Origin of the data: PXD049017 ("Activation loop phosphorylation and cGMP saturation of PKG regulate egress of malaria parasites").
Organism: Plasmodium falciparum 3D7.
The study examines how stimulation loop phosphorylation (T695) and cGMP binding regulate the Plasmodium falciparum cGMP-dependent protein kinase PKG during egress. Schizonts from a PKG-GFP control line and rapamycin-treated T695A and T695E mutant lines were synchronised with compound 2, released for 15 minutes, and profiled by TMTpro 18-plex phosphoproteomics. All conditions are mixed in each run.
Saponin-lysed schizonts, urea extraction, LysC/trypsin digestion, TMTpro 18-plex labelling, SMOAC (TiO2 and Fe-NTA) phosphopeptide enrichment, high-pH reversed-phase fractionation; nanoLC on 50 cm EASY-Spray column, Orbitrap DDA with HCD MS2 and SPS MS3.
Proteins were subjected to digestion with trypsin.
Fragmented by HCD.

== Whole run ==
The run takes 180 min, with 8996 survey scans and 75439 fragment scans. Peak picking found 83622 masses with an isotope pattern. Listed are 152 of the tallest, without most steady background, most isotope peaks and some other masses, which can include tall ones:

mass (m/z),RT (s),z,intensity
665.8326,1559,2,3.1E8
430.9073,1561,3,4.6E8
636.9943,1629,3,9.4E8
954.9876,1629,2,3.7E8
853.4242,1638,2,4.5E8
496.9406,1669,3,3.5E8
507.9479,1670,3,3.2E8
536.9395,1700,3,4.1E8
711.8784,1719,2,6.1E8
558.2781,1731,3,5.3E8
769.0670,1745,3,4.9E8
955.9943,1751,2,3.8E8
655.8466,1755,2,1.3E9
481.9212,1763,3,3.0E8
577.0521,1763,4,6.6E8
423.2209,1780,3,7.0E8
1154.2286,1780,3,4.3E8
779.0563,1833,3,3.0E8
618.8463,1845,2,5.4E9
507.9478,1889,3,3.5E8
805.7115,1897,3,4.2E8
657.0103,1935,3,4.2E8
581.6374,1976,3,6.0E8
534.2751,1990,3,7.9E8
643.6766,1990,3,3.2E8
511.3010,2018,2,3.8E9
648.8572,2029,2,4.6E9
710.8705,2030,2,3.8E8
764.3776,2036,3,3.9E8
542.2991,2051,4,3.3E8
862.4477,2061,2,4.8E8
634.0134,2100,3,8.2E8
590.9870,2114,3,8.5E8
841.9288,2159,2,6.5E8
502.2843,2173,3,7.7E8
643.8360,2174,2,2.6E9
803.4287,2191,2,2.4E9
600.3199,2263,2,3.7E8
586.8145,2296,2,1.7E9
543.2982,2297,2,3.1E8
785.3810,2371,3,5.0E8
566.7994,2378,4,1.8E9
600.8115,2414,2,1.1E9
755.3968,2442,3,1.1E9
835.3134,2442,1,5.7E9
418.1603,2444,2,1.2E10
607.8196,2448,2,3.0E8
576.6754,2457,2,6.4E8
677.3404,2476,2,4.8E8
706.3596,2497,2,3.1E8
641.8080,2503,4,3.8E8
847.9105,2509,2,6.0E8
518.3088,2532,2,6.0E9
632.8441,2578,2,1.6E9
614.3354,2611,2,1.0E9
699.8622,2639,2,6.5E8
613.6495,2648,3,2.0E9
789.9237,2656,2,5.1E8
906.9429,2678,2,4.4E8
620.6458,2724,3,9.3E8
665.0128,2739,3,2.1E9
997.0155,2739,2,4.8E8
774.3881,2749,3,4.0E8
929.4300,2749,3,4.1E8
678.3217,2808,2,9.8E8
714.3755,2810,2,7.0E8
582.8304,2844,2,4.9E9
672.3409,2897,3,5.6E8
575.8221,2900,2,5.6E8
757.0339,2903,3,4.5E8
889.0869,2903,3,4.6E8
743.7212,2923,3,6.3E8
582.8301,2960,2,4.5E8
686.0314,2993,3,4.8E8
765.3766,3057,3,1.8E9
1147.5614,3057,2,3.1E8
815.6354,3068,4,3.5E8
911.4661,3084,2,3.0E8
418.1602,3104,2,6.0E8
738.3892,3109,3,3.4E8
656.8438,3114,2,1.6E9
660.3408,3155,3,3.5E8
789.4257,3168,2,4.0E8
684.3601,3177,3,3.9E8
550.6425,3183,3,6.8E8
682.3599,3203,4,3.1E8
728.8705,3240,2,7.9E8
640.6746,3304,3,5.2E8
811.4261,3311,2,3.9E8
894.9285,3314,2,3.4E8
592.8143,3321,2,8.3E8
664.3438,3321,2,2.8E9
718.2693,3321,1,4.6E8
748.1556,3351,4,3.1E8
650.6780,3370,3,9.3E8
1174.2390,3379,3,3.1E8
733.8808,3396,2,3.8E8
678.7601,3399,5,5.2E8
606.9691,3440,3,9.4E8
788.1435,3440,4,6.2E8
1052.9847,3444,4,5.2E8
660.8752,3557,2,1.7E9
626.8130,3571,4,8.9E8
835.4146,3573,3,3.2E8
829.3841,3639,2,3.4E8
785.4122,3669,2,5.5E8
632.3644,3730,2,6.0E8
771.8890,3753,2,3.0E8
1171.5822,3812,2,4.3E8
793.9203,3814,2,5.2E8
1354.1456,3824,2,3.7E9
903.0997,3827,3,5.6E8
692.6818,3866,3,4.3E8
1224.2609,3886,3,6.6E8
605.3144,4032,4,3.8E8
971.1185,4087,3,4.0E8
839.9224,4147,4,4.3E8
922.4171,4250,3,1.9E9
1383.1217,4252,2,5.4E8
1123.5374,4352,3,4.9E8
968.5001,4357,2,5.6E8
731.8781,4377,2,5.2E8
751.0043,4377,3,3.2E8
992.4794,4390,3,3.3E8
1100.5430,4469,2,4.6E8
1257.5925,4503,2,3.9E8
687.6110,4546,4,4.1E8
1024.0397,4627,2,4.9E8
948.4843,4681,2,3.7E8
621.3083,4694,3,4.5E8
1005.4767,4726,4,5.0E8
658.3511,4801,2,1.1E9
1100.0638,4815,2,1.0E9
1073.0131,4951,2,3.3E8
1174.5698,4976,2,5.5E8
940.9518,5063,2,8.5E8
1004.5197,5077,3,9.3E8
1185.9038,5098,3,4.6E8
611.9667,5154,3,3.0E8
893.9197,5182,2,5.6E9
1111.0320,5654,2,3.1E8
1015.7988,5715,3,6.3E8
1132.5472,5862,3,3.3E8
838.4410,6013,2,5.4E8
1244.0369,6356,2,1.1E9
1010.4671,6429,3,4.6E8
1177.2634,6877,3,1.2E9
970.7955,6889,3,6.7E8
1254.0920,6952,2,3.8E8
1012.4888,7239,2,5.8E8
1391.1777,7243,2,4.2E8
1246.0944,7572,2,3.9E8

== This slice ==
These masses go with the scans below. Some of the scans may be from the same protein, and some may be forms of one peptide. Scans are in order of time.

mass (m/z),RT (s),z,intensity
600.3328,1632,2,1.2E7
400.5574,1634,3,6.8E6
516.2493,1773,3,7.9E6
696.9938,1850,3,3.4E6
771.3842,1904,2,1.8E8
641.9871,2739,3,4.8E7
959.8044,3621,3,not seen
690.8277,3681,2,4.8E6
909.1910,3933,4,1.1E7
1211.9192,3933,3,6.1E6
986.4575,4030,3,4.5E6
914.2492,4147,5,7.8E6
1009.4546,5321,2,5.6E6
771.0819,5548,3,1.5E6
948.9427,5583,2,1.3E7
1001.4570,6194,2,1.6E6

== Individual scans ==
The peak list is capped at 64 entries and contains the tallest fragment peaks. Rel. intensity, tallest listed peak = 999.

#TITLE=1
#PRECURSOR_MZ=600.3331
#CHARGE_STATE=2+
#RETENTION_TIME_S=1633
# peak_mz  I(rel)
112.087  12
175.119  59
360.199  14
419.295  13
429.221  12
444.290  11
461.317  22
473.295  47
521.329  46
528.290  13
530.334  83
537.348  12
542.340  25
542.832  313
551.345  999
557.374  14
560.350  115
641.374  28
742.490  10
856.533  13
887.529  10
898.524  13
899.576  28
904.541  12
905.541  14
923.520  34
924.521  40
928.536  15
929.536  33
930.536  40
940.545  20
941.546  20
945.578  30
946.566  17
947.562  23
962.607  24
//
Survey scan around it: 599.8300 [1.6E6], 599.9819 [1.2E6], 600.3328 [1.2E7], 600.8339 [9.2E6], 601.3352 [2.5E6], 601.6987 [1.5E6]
First choice: (+304.21)-RIVS(+79.97)NAR [confident]
Protein: Serine esterase, putative (PF3D7_1116100, C6S3F2)
Ions assigned: 112.087: imm R-NH3 | 175.119: y1 | 360.199: y3 | 429.221: y4-H3PO4 | 461.317: b1 | 528.290: y5-H3PO4 | 551.345: p-H3PO4++ | 557.374: b2-NH3 | 641.374: y6-H3PO4 | 742.490: b4-H3PO4 | 856.533: b5-H3PO4

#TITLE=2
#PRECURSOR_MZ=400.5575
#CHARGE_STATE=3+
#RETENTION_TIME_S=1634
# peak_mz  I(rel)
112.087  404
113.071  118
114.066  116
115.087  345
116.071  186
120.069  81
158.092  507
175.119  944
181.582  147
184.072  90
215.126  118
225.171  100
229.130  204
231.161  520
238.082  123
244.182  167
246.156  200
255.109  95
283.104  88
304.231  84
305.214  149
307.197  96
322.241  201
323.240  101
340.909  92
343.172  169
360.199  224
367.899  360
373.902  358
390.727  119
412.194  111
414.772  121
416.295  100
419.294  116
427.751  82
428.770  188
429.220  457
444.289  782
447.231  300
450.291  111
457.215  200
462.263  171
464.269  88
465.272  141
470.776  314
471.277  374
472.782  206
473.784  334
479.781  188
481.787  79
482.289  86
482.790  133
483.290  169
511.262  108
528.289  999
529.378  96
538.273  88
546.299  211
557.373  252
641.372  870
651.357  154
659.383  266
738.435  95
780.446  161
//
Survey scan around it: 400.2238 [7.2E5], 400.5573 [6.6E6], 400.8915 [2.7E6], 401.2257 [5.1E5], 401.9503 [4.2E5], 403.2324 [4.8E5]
First choice: (+304.21)-RIVS(+79.97)NAR [confident]
Protein: Serine esterase, putative (PF3D7_1116100, C6S3F2)
Ions assigned: 112.087: imm R-NH3 | 158.092: y1-NH3 | 175.119: y1 | 229.130: y2-NH3 | 231.161: b1++ | 246.156: y2 | 305.214: whole tag | 343.172: y3-NH3 | 360.199: y3 | 367.899: p-H3PO4+++ | 428.770: b5-H3PO4++ | 429.220: y4-H3PO4 | 528.289: y5-H3PO4 | 557.373: b2-NH3 | 641.372: y6-H3PO4

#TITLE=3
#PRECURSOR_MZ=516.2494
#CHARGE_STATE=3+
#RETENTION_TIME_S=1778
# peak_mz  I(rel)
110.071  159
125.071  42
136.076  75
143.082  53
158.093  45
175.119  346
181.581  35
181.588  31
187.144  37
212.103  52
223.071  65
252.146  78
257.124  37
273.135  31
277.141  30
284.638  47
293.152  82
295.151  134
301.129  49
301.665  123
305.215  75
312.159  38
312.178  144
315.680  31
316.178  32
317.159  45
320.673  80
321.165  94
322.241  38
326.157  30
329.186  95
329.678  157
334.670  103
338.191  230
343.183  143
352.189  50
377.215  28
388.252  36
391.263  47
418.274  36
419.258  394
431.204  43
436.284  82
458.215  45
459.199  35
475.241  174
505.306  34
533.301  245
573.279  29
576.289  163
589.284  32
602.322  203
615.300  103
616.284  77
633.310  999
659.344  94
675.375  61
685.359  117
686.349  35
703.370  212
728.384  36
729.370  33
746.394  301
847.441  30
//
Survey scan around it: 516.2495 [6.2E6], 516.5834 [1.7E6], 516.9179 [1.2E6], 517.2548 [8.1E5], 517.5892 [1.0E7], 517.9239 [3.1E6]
First choice: (+304.21)-NNS(+79.97)TLGTYHR [confident]
Protein: Serine esterase, putative (PF3D7_1116100, C6S3F2)
Ions assigned: 110.071: imm H | 136.076: imm Y | 158.093: y1-NH3 | 175.119: y1 | 273.135: int(YH-CO) | 295.151: y2-NH3 | 301.129: int(YH) | 305.215: whole tag | 312.178: y2 | 317.159: y5++ | 391.263: a1 | 419.258: b1 | 458.215: y3-NH3 | 459.199: int(GTYH) | 475.241: y3 | 505.306: a2 | 533.301: b2 | 576.289: y4 | 602.322: b3-H3PO4 | 615.300: y5-H2O | 616.284: y5-NH3 | 633.310: y5 | 703.370: b4-H3PO4 | 728.384: y6-H2O | 729.370: y6-NH3 | 746.394: y6 | 847.441: y7

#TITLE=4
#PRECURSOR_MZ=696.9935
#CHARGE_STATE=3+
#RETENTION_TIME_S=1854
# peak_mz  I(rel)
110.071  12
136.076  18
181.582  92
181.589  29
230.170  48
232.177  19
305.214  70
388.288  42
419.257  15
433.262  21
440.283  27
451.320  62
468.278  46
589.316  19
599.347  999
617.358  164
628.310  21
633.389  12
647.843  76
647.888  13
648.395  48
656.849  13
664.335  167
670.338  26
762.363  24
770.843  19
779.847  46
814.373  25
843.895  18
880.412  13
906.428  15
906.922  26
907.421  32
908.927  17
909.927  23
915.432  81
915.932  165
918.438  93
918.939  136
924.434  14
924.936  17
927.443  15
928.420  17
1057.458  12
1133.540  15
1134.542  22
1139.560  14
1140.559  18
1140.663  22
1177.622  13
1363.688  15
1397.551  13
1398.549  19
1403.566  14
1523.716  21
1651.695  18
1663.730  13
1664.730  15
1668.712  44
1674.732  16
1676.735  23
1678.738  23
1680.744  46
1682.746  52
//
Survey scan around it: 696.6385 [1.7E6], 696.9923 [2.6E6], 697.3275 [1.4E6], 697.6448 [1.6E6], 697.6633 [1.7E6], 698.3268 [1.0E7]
First choice: (+304.21)-YC(+57.02)GENES(+79.97)SGNRK(+304.21) [fairly confident]; alternatively (+304.21)-YC(+57.02)GENESS(+79.97)GNRK(+304.21) [doubtful]
Positional isomers that this scan does not fully resolve.
Protein: Uncharacterized protein (PF3D7_0314900, O97264)
Ions assigned, assuming the first: 136.076: imm Y | 305.214: whole tag | 433.262: y5++ | 440.283: a1 | 451.320: y1 | 468.278: b1 | 589.316: y8-H3PO4++ | 628.310: b2 | 664.335: p-H3PO4+++ | 762.363: y11-H3PO4++ | 770.843: b11-H3PO4++ | 814.373: b4 | 928.420: b5 | 1057.458: b6 | 1177.622: y8-H3PO4 | 1363.688: y10-H3PO4 | 1523.716: y11-H3PO4

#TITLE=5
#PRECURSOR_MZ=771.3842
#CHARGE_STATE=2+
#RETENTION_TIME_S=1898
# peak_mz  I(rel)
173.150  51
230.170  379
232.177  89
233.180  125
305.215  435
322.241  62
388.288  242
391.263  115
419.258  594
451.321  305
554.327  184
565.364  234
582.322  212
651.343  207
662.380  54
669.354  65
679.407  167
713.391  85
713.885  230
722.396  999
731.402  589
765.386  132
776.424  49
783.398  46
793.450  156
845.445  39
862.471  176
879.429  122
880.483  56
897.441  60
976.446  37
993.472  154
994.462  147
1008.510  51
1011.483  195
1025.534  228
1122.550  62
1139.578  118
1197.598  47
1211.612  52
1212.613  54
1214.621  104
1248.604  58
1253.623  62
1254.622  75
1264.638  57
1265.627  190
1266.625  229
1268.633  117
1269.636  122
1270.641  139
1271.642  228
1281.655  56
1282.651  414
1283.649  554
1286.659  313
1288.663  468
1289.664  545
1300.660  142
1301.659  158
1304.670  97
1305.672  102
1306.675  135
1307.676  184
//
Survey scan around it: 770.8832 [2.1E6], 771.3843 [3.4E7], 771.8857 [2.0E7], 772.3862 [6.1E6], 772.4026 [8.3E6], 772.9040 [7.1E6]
First choice: (+304.21)-NYS(+79.97)NNNK(+304.21) [fairly confident]
Protein: Serine esterase, putative (PF3D7_1116100, C6S3F2)
Ions assigned: 305.215: whole tag | 391.263: a1 | 419.258: b1 | 451.321: y1 | 554.327: a2 | 565.364: y2 | 582.322: b2 | 651.343: b3-H3PO4 | 662.380: y3-NH3 | 679.407: y3 | 722.396: p-H3PO4++ | 765.386: b4-H3PO4 | 776.424: y4-NH3 | 793.450: y4 | 862.471: y5-H3PO4 | 879.429: b5-H3PO4 | 993.472: b6-H3PO4 | 1025.534: y6-H3PO4

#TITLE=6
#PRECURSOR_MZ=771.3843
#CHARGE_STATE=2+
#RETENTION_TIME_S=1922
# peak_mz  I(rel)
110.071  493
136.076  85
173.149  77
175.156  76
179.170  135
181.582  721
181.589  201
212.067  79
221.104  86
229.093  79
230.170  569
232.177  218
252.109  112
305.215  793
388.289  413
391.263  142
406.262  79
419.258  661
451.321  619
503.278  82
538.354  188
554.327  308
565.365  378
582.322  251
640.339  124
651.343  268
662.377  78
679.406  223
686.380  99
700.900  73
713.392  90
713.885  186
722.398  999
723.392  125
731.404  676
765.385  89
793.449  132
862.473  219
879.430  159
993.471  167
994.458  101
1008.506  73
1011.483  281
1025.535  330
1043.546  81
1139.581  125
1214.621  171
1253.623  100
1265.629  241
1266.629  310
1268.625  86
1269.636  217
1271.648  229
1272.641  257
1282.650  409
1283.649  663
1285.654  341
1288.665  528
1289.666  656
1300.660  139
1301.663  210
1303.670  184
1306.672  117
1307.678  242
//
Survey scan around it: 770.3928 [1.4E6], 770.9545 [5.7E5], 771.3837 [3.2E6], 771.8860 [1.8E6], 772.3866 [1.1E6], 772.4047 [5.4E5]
The same precursor as scan 5 and at about the same time. Recurring here: that scan's b1, b2, y1, y2, y3 and y4.
First choice: (+304.21)-NYS(+79.97)NNNK(+304.21) [fairly confident]
Protein: Serine esterase, putative (PF3D7_1116100, C6S3F2)
Ions assigned: 136.076: imm Y | 305.215: whole tag | 391.263: a1 | 419.258: b1 | 451.321: y1 | 554.327: a2 | 565.365: y2 | 582.322: b2 | 651.343: b3-H3PO4 | 662.377: y3-NH3 | 679.406: y3 | 722.398: p-H3PO4++ | 765.385: b4-H3PO4 | 793.449: y4 | 862.473: y5-H3PO4 | 879.430: b5-H3PO4 | 993.471: b6-H3PO4 | 1025.535: y6-H3PO4

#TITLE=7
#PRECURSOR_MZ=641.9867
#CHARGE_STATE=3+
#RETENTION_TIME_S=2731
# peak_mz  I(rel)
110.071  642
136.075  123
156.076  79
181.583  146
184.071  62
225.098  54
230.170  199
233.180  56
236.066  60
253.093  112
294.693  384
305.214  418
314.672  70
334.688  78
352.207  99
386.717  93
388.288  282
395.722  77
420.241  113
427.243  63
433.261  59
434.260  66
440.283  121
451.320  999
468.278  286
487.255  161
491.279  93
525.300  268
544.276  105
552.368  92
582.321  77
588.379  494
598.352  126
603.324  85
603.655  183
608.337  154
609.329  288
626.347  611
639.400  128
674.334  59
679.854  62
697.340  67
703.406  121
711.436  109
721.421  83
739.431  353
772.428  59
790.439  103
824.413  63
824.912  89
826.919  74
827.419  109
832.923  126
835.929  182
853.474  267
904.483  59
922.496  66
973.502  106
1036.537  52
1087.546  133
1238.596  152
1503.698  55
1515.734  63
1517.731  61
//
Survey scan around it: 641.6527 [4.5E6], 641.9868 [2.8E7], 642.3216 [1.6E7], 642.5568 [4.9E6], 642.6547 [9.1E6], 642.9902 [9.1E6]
First choice: (+304.21)-YGTLNS(+79.97)NSDHK(+304.21) [confident]
Protein: Serine esterase, putative (PF3D7_1116100, C6S3F2)
Ions assigned: 110.071: imm H | 136.075: imm Y | 225.098: int(DH-CO) | 253.093: int(DH) | 294.693: y2++ | 305.214: whole tag | 352.207: y3++ | 386.717: y4-H2O++ | 395.722: y4++ | 440.283: a1 | 451.320: y1 | 468.278: b1 | 487.255: y6-H3PO4++ | 525.300: b2 | 544.276: y7-H3PO4++ | 588.379: y2 | 598.352: a3 | 608.337: b3-H2O | 609.329: p-H3PO4+++ | 626.347: b3 | 679.854: y10-H3PO4++ | 703.406: y3 | 711.436: a4 | 721.421: b4-H2O | 739.431: b4 | 772.428: y4-H2O | 790.439: y4 | 853.474: b5 | 904.483: y5 | 922.496: b6-H3PO4 | 973.502: y6-H3PO4 | 1036.537: b7-H3PO4 | 1087.546: y7-H3PO4 | 1238.596: b9-H3PO4

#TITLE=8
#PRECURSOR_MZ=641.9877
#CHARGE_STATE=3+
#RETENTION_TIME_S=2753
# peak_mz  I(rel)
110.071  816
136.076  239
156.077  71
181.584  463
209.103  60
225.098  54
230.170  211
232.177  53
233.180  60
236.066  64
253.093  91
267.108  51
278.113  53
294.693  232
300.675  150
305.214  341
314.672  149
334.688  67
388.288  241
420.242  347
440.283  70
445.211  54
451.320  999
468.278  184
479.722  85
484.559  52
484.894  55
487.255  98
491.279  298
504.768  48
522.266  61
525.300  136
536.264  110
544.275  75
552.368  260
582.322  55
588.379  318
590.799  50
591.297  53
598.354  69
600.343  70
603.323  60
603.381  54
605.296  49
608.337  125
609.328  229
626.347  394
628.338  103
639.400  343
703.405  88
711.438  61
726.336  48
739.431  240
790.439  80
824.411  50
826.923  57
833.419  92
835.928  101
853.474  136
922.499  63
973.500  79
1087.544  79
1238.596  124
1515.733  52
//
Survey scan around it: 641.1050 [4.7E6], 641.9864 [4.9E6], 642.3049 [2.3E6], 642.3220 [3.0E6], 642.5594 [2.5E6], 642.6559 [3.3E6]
The same precursor as scan 7 and at about the same time. The peaks in common include scan 7's b3, b4, b5, y1, y2, y2++, y3 and y4.
First choice: (+304.21)-YGTLNS(+79.97)NSDHK(+304.21) [fairly confident]
Protein: Serine esterase, putative (PF3D7_1116100, C6S3F2)
Ions assigned: 110.071: imm H | 136.076: imm Y | 225.098: int(DH-CO) | 253.093: int(DH) | 294.693: y2++ | 305.214: whole tag | 440.283: a1 | 451.320: y1 | 468.278: b1 | 487.255: y6-H3PO4++ | 525.300: b2 | 544.275: y7-H3PO4++ | 588.379: y2 | 598.354: a3 | 608.337: b3-H2O | 609.328: p-H3PO4+++ | 626.347: b3 | 703.405: y3 | 711.438: a4 | 739.431: b4 | 790.439: y4 | 853.474: b5 | 922.499: b6-H3PO4 | 973.500: y6-H3PO4 | 1087.544: y7-H3PO4 | 1238.596: b9-H3PO4

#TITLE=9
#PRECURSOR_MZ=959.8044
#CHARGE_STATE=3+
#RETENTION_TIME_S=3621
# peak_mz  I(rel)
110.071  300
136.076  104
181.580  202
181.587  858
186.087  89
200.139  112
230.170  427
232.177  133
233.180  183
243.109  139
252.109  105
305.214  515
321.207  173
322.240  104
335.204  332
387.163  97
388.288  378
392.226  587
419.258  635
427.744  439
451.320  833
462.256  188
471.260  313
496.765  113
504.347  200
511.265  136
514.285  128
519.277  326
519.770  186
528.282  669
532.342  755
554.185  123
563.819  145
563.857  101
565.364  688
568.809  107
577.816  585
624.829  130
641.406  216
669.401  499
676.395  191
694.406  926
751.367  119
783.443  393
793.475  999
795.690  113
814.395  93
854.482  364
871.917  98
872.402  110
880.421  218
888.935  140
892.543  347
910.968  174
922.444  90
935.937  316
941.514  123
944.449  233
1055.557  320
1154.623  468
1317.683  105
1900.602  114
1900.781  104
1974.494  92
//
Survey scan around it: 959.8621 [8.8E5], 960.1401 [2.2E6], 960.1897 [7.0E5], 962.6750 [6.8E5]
First choice: (+304.21)-NIHNASNVYS(+79.97)DGSNQVVENK(+304.21) [leaning]; alternatively (+304.21)-NIHNASNVYSDGS(+79.97)NQVVENK(+304.21) [doubtful]
Positional isomers that this scan does not fully resolve.
Protein: Serine esterase, putative (PF3D7_1116100, C6S3F2)
Ions assigned, assuming the first: 110.071: imm H | 136.076: imm Y | 186.087: int(NA) | 243.109: int(NQ) | 252.109: int(HN) | 305.214: whole tag | 335.204: b3++ | 387.163: int(NASN) | 392.226: b4++ | 419.258: b1 | 427.744: b5++ | 451.320: y1 | 462.256: b6-H2O++ | 471.260: b6++ | 504.347: a2 | 519.277: b7-H2O++ | 519.770: b7-NH3++ | 528.282: b7++ | 532.342: b2 | 565.364: y2 | 568.809: b8-H2O++ | 577.816: b8++ | 641.406: a3 | 669.401: b3 | 676.395: y3-H2O | 694.406: y3 | 751.367: b11-H3PO4++ | 783.443: b4 | 793.475: y4 | 854.482: b5 | 880.421: b14-H3PO4++ | 892.543: y5 | 941.514: b6 | 944.449: b15-H3PO4++ | 1055.557: b7 | 1154.623: b8 | 1317.683: b9

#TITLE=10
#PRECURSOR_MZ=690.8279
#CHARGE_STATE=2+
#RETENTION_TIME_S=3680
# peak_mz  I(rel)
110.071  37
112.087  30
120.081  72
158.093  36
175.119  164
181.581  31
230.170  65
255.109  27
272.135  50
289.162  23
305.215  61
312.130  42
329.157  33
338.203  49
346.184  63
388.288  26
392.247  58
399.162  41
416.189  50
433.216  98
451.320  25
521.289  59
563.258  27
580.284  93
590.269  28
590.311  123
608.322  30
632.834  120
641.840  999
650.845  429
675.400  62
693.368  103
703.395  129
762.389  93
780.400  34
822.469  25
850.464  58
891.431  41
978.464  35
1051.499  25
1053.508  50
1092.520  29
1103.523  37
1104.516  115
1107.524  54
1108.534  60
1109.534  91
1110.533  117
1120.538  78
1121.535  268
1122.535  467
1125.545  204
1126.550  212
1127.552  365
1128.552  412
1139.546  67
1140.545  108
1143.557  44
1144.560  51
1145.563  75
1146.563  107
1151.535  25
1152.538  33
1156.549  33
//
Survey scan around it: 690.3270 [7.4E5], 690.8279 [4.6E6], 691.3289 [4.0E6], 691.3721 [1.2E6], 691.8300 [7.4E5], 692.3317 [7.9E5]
First choice: (+304.21)-SES(+79.97)IFSGNR [confident]
Protein: Serine esterase, putative (PF3D7_1116100, C6S3F2)
Ions assigned: 112.087: imm R-NH3 | 120.081: imm F | 158.093: y1-NH3 | 175.119: y1 | 272.135: y2-NH3 | 289.162: y2 | 305.215: whole tag | 329.157: y3-NH3 | 346.184: y3 | 392.247: b1 | 416.189: y4-NH3 | 433.216: y4 | 521.289: b2 | 563.258: y5-NH3 | 580.284: y5 | 590.311: b3-H3PO4 | 641.840: p-H3PO4++ | 693.368: y6 | 703.395: b4-H3PO4 | 762.389: y7-H3PO4 | 850.464: b5-H3PO4 | 891.431: y8-H3PO4

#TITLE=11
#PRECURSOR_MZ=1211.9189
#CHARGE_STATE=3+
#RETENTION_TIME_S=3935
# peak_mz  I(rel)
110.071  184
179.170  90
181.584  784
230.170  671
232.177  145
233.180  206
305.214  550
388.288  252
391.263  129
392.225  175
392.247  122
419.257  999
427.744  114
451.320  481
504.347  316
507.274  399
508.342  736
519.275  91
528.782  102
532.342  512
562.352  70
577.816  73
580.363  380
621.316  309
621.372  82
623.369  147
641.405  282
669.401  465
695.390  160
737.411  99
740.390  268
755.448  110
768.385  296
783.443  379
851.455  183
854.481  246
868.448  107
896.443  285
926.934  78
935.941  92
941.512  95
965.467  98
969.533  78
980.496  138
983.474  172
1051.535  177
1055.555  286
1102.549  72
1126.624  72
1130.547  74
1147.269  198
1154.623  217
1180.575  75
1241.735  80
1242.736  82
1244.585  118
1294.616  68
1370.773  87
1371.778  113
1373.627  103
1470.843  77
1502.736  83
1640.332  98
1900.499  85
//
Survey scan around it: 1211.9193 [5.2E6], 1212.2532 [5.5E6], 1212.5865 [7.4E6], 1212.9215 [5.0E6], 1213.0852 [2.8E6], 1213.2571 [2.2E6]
First choice: (+304.21)-NIHNASNVYS(+79.97)DGS(+79.97)NQVVENK(+304.21)DEK(+304.21) [tentative]; alternatively (+304.21)-NIHNASNVY(+79.97)S(+79.97)DGSNQVVENK(+304.21)DEK(+304.21) [doubtful]; alternatively (+304.21)-NIHNASNVY(+79.97)SDGS(+79.97)NQVVENK(+304.21)DEK(+304.21) [doubtful]
Positional isomers that this scan does not fully resolve.
Protein: Serine esterase, putative (PF3D7_1116100, C6S3F2)
Ions assigned, assuming the first: 110.071: imm H | 305.214: whole tag | 391.263: a1 | 392.225: b4++ | 419.257: b1 | 427.744: b5++ | 451.320: y1 | 504.347: a2 | 519.275: b7-H2O++ | 532.342: b2 | 562.352: y2-H2O | 577.816: b8++ | 580.363: y2 | 621.372: y5++ | 641.405: a3 | 669.401: b3 | 695.390: y3 | 755.448: a4 | 783.443: b4 | 854.481: b5 | 941.512: b6 | 1055.555: b7 | 1126.624: a8 | 1154.623: b8 | 1241.735: y5 | 1242.736: y5 13C | 1370.773: y6 | 1371.778: y6 13C
Probable co-eluting peptide: (+304.21)-SDNFQSFNEAENNDGK(+304.21) (2+), giving 507.274: b2 | 508.342: y2 | 621.316: b3 | 623.369: y3 | 737.411: y4 | 768.385: b4 | 851.455: y5 | 896.443: b5 | 980.496: y6 | 983.474: b6 | 1051.535: y7 | 1130.547: b7 | 1180.575: y8 | 1244.585: b8 | 1294.616: y9 | 1373.627: b9

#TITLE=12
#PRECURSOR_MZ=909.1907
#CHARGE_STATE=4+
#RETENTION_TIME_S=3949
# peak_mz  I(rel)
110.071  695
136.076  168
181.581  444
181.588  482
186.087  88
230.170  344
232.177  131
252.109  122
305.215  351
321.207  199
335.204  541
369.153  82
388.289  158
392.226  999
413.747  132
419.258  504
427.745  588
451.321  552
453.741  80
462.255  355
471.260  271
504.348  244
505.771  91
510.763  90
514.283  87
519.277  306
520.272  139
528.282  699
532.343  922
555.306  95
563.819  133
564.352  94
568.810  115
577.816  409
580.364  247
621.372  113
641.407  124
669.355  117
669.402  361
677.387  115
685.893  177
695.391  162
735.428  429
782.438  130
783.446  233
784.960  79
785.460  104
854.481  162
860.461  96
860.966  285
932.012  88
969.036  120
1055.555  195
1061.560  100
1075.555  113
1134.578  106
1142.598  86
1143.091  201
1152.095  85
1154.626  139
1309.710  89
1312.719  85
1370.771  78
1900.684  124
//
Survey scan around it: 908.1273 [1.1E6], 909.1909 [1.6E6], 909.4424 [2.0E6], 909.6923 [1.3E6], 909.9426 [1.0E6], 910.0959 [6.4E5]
First choice: (+304.21)-NIHNASNVYS(+79.97)DGS(+79.97)NQVVENK(+304.21)DEK(+304.21) [leaning]; alternatively (+304.21)-NIHNASNVY(+79.97)SDGS(+79.97)NQVVENK(+304.21)DEK(+304.21) [doubtful]
Positional isomers that this scan does not fully resolve.
Protein: Serine esterase, putative (PF3D7_1116100, C6S3F2)
Ions assigned, assuming the first: 110.071: imm H | 136.076: imm Y | 186.087: int(NA) | 252.109: int(HN) | 305.215: whole tag | 335.204: b3++ | 392.226: b4++ | 419.258: b1 | 427.745: b5++ | 451.321: y1 | 462.255: b6-H2O++ | 471.260: b6++ | 504.348: a2 | 519.277: b7-H2O++ | 528.282: b7++ | 532.343: b2 | 564.352: y4++ | 568.810: b8-H2O++ | 577.816: b8++ | 580.364: y2 | 621.372: y5++ | 641.407: a3 | 669.402: b3 | 677.387: y3-H2O | 685.893: y6++ | 695.391: y3 | 735.428: y7++ | 783.446: b4 | 784.960: y8++ | 785.460: y8++ 13C | 854.481: b5 | 969.036: y12-H3PO4++ | 1055.555: b7 | 1154.626: b8 | 1370.771: y6

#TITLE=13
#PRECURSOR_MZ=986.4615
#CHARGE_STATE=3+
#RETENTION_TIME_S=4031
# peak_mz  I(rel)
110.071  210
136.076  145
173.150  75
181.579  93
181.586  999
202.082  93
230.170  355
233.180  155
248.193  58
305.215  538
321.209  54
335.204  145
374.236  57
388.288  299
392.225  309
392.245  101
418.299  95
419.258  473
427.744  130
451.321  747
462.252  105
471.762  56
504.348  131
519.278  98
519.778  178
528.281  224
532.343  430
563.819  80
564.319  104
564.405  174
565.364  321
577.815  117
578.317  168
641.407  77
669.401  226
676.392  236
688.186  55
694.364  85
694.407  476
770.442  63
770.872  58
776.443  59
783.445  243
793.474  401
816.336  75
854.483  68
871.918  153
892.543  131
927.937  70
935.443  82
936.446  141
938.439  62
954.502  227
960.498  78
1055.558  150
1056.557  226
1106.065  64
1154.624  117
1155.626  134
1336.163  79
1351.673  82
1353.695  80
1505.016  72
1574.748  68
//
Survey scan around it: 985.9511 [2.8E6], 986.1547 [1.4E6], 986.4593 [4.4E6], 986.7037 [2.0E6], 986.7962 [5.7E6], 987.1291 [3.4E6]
First choice: (+304.21)-NIHNASNVYS(+79.97)DGS(+79.97)NQVVENK(+304.21) [tentative]; alternatively (+304.21)-NIHNASNVY(+79.97)S(+79.97)DGSNQVVENK(+304.21) [doubtful]; alternatively (+304.21)-NIHNASNVY(+79.97)SDGS(+79.97)NQVVENK(+304.21) [doubtful]
Positional isomers that this scan does not fully resolve.
Protein: Serine esterase, putative (PF3D7_1116100, C6S3F2)
Ions assigned, assuming the first: 110.071: imm H | 136.076: imm Y | 202.082: int(SN) | 305.215: whole tag | 335.204: b3++ | 392.225: b4++ | 419.258: b1 | 427.744: b5++ | 451.321: y1 | 462.252: b6-H2O++ | 504.348: a2 | 519.278: b7-H2O++ | 528.281: b7++ | 532.343: b2 | 565.364: y2 | 577.815: b8++ | 641.407: a3 | 669.401: b3 | 676.392: y3-H2O | 694.407: y3 | 776.443: y4-NH3 | 783.445: b4 | 793.474: y4 | 854.483: b5 | 892.543: y5 | 1055.558: b7 | 1154.624: b8 | 1155.626: b8 13C

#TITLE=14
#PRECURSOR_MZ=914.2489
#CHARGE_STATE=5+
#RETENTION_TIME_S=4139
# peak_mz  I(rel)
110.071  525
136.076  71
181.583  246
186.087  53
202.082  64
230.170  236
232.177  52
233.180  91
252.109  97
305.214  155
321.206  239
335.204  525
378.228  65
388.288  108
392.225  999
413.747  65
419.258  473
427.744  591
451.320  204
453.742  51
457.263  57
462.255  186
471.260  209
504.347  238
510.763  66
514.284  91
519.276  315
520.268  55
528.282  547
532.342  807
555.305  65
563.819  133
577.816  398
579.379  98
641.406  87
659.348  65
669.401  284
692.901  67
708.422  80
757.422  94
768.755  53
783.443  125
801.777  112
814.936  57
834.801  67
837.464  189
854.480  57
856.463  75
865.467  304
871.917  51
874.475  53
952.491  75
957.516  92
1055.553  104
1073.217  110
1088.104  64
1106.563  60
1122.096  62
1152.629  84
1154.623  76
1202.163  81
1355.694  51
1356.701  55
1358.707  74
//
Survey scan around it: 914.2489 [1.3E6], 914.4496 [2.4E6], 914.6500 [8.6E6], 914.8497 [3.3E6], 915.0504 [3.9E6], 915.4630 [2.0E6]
First choice: (+304.21)-NIHNASNVYS(+79.97)DGS(+79.97)NQVVENK(+304.21)DEK(+304.21)DEEQK(+304.21) [fairly confident]
Protein: Serine esterase, putative (PF3D7_1116100, C6S3F2)
Ions assigned: 110.071: imm H | 136.076: imm Y | 186.087: int(NA) | 202.082: int(SN) | 252.109: int(HN) | 305.214: whole tag | 335.204: b3++ | 392.225: b4++ | 419.258: b1 | 427.744: b5++ | 451.320: y1 | 462.255: b6-H2O++ | 471.260: b6++ | 504.347: a2 | 519.276: b7-H2O++ | 528.282: b7++ | 532.342: b2 | 577.816: b8++ | 579.379: y2 | 641.406: a3 | 659.348: b9++ | 669.401: b3 | 692.901: y6++ | 708.422: y3 | 757.422: y7++ | 768.755: y11+++ | 783.443: b4 | 801.777: y12+++ | 814.936: y8++ | 834.801: y13+++ | 837.464: y4 | 854.480: b5 | 952.491: y5 | 1055.553: b7 | 1088.104: y10++ | 1152.629: y11++ | 1154.623: b8 | 1202.163: y12++

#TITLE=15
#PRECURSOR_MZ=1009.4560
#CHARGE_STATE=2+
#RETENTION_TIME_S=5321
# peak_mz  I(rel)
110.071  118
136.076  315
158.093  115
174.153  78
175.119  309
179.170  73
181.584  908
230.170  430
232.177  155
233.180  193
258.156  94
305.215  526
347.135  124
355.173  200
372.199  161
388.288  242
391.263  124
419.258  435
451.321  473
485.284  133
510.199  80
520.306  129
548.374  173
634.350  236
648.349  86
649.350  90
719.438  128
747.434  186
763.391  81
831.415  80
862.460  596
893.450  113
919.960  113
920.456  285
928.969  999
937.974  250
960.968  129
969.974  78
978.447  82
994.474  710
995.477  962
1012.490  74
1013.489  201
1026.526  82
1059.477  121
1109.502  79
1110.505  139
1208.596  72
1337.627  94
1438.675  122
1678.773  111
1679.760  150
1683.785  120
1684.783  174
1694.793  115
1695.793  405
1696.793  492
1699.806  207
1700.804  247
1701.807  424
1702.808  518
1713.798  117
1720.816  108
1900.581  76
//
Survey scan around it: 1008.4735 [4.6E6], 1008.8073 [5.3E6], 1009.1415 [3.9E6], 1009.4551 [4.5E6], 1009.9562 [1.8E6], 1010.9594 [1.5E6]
First choice: (+304.21)-NTNLDYS(+79.97)NYLNM(+15.99)R [leaning]; alternatively (+304.21)-NTNLDY(+79.97)SNYLNM(+15.99)R [doubtful]; alternatively (+304.21)-NTNLDYSNY(+79.97)LNM(+15.99)R [doubtful]
Positional isomers that this scan does not fully resolve.
Protein: Serine esterase, putative (PF3D7_1116100, C6S3F2)
Ions assigned, assuming the first: 136.076: imm Y | 158.093: y1-NH3 | 175.119: y1 | 258.156: y2-CH4SO | 305.215: whole tag | 372.199: y3-CH4SO | 391.263: a1 | 419.258: b1 | 485.284: y4-CH4SO | 520.306: b2 | 634.350: b3 | 648.349: y5-CH4SO | 719.438: a4 | 747.434: b4 | 862.460: b5 | 1208.596: b8-H3PO4

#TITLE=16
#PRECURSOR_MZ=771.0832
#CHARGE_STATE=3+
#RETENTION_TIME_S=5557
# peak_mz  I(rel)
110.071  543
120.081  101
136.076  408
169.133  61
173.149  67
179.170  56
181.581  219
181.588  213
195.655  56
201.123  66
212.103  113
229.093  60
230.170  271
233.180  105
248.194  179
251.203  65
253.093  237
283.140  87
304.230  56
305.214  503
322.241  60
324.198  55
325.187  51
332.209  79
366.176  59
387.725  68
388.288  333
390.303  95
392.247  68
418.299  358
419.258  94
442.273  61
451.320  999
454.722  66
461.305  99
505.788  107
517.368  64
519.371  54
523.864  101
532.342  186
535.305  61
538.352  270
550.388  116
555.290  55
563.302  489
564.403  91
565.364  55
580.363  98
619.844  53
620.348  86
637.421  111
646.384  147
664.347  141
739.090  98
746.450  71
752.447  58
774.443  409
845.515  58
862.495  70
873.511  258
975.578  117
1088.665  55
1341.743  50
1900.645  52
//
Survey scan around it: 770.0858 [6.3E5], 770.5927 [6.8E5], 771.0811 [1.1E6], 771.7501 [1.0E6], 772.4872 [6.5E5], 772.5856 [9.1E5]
First choice: (+304.21)-INNQVHDILS(+79.97)ENVK(+304.21) [confident]
Protein: Serine esterase, putative (PF3D7_1116100, C6S3F2)
Ions assigned: 110.071: imm H | 229.093: int(NN) | 253.093: int(HD) | 305.214: whole tag | 366.176: int(HDI) | 390.303: a1 | 418.299: b1 | 451.320: y1 | 505.788: b6++ | 532.342: b2 | 550.388: y2 | 563.302: b7++ | 619.844: b8++ | 646.384: b3 | 746.450: a4 | 774.443: b4 | 845.515: a5 | 862.495: y5-H3PO4 | 873.511: b5 | 975.578: y6-H3PO4 | 1088.665: y7-H3PO4

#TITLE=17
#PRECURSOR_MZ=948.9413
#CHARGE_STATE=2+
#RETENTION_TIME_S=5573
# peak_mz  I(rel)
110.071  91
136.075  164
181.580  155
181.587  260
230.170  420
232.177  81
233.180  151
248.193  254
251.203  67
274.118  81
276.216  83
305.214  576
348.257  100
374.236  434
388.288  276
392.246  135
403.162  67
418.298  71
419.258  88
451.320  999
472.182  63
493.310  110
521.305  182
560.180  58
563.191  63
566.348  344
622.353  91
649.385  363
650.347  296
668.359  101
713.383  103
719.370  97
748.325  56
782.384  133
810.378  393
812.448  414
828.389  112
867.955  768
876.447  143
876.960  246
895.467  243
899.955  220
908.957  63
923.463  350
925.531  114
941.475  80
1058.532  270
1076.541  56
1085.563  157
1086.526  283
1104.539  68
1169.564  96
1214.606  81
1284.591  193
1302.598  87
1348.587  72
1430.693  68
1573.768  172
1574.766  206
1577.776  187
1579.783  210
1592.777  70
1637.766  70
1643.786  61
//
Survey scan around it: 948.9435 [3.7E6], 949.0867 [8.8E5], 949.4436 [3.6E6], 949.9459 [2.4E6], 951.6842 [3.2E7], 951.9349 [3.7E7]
First choice: (+304.21)-S(+79.97)FEC(+57.02)IYM(+15.99)DK(+304.21) [confident]
Protein: Serine esterase, putative (PF3D7_1116100, C6S3F2)
Ions assigned: 136.075: imm Y | 305.214: whole tag | 451.320: y1 | 521.305: b2-H3PO4 | 566.348: y2 | 649.385: y3-CH4SO | 650.347: b3-H3PO4 | 713.383: y3 | 748.325: b3 | 810.378: b4-H3PO4 | 812.448: y4-CH4SO | 876.447: y4 | 899.955: p-H3PO4++ | 923.463: b5-H3PO4 | 925.531: y5-CH4SO | 1085.563: y6-CH4SO | 1086.526: b6-H3PO4 | 1214.606: y7-CH4SO | 1348.587: b8-H3PO4

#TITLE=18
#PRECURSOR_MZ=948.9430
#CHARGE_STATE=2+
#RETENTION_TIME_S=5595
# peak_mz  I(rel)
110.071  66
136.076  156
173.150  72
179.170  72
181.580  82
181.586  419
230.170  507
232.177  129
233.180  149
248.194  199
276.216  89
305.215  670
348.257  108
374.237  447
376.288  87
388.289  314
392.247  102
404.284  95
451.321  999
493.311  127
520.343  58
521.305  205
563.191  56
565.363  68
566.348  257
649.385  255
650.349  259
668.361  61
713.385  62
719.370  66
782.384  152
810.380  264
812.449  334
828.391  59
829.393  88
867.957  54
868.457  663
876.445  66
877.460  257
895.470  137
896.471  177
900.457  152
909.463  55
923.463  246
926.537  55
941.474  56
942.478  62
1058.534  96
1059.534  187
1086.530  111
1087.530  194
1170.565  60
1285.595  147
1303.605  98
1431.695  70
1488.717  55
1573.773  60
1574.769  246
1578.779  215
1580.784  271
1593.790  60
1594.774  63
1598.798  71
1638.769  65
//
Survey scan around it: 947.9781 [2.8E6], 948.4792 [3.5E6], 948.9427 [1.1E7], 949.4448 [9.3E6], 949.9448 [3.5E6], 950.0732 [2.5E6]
Same precursor as scan 17 and at about the same time. Recurring here: that scan's y1, y2, y3 and y4.
First choice: (+304.21)-S(+79.97)FEC(+57.02)IYM(+15.99)DK(+304.21) [confident]
Protein: Serine esterase, putative (PF3D7_1116100, C6S3F2)
Ions assigned: 136.076: imm Y | 305.215: whole tag | 451.321: y1 | 521.305: b2-H3PO4 | 566.348: y2 | 649.385: y3-CH4SO | 650.349: b3-H3PO4 | 713.385: y3 | 810.380: b4-H3PO4 | 812.449: y4-CH4SO | 876.445: y4 | 923.463: b5-H3PO4 | 1086.530: b6-H3PO4

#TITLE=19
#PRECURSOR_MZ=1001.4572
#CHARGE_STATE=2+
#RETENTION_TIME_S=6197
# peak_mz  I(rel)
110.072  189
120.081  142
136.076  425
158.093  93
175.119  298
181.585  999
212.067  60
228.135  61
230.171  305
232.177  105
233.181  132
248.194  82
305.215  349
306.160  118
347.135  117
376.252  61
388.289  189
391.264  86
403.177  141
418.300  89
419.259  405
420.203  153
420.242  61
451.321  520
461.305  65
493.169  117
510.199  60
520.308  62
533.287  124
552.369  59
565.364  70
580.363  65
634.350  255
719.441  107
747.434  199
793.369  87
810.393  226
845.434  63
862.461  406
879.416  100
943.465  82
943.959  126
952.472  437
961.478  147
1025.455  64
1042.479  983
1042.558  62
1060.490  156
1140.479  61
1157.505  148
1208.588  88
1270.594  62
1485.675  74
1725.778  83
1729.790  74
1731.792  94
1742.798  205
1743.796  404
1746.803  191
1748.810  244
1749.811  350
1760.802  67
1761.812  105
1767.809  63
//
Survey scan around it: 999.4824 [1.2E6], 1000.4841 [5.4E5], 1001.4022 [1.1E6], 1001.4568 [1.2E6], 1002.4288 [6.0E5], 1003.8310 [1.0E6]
First choice: (+304.21)-NTNLDYS(+79.97)NYLNMR [confident]
Protein: Serine esterase, putative (PF3D7_1116100, C6S3F2)
Ions assigned: 136.076: imm Y | 158.093: y1-NH3 | 175.119: y1 | 228.135: int(NL) | 305.215: whole tag | 306.160: y2 | 391.264: a1 | 403.177: y3-NH3 | 419.259: b1 | 420.203: y3 | 520.308: b2 | 533.287: y4 | 634.350: b3 | 719.441: a4 | 747.434: b4 | 793.369: y6-NH3 | 810.393: y6 | 845.434: b5-NH3 | 862.461: b5 | 879.416: y7-H3PO4 | 952.472: p-H3PO4++ | 1042.479: y8-H3PO4 | 1157.505: y9-H3PO4 | 1208.588: b8-H3PO4 | 1270.594: y10-H3PO4 | 1485.675: y12-H3PO4

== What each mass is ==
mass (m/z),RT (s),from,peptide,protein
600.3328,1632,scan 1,(+304.21)-RIVS(+79.97)NAR,"Serine esterase, putative (C6S3F2)"
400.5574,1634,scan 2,(+304.21)-RIVS(+79.97)NAR,"Serine esterase, putative (C6S3F2)"
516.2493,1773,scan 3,(+304.21)-NNS(+79.97)TLGTYHR,"Serine esterase, putative (C6S3F2)"
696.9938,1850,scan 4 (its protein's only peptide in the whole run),(+304.21)-YC(+57.02)GENES(+79.97)SGNRK(+304.21) (site uncertain),Uncharacterized protein (O97264) (rests on one peptide)
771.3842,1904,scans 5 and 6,(+304.21)-NYS(+79.97)NNNK(+304.21),"Serine esterase, putative (C6S3F2)"
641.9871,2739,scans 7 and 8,(+304.21)-YGTLNS(+79.97)NSDHK(+304.21),"Serine esterase, putative (C6S3F2)"
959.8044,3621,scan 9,(+304.21)-NIHNASNVYS(+79.97)DGSNQVVENK(+304.21) (site uncertain),"Serine esterase, putative (C6S3F2)"
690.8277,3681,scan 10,(+304.21)-SES(+79.97)IFSGNR,"Serine esterase, putative (C6S3F2)"
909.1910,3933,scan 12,(+304.21)-NIHNASNVYS(+79.97)DGS(+79.97)NQVVENK(+304.21)DEK(+304.21) (site uncertain),"Serine esterase, putative (C6S3F2)"
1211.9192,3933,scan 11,(+304.21)-NIHNASNVYS(+79.97)DGS(+79.97)NQVVENK(+304.21)DEK(+304.21) (site uncertain),"Serine esterase, putative (C6S3F2)"
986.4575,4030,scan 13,(+304.21)-NIHNASNVYS(+79.97)DGS(+79.97)NQVVENK(+304.21) (site uncertain),"Serine esterase, putative (C6S3F2)"
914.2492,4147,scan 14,(+304.21)-NIHNASNVYS(+79.97)DGS(+79.97)NQVVENK(+304.21)DEK(+304.21)DEEQK(+304.21),"Serine esterase, putative (C6S3F2)"
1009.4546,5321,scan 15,(+304.21)-NTNLDYS(+79.97)NYLNM(+15.99)R (site uncertain),"Serine esterase, putative (C6S3F2)"
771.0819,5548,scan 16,(+304.21)-INNQVHDILS(+79.97)ENVK(+304.21),"Serine esterase, putative (C6S3F2)"
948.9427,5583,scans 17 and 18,(+304.21)-S(+79.97)FEC(+57.02)IYM(+15.99)DK(+304.21),"Serine esterase, putative (C6S3F2)"
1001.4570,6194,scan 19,(+304.21)-NTNLDYS(+79.97)NYLNMR,"Serine esterase, putative (C6S3F2)"

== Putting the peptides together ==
- Scans 1, 2, 3, 5, 6, 7, 8, 9, 10, 11, 12, 13, 14, 15, 16, 17, 18 and 19: 11 peptides of Serine esterase, putative (PF3D7_1116100, C6S3F2). These scans cover residues 10-18, 69-75, 248-260, 354-360, 383-396, 411-420, 1035-1062, 1309-1317 and 1373-1383 of its 1830 residues.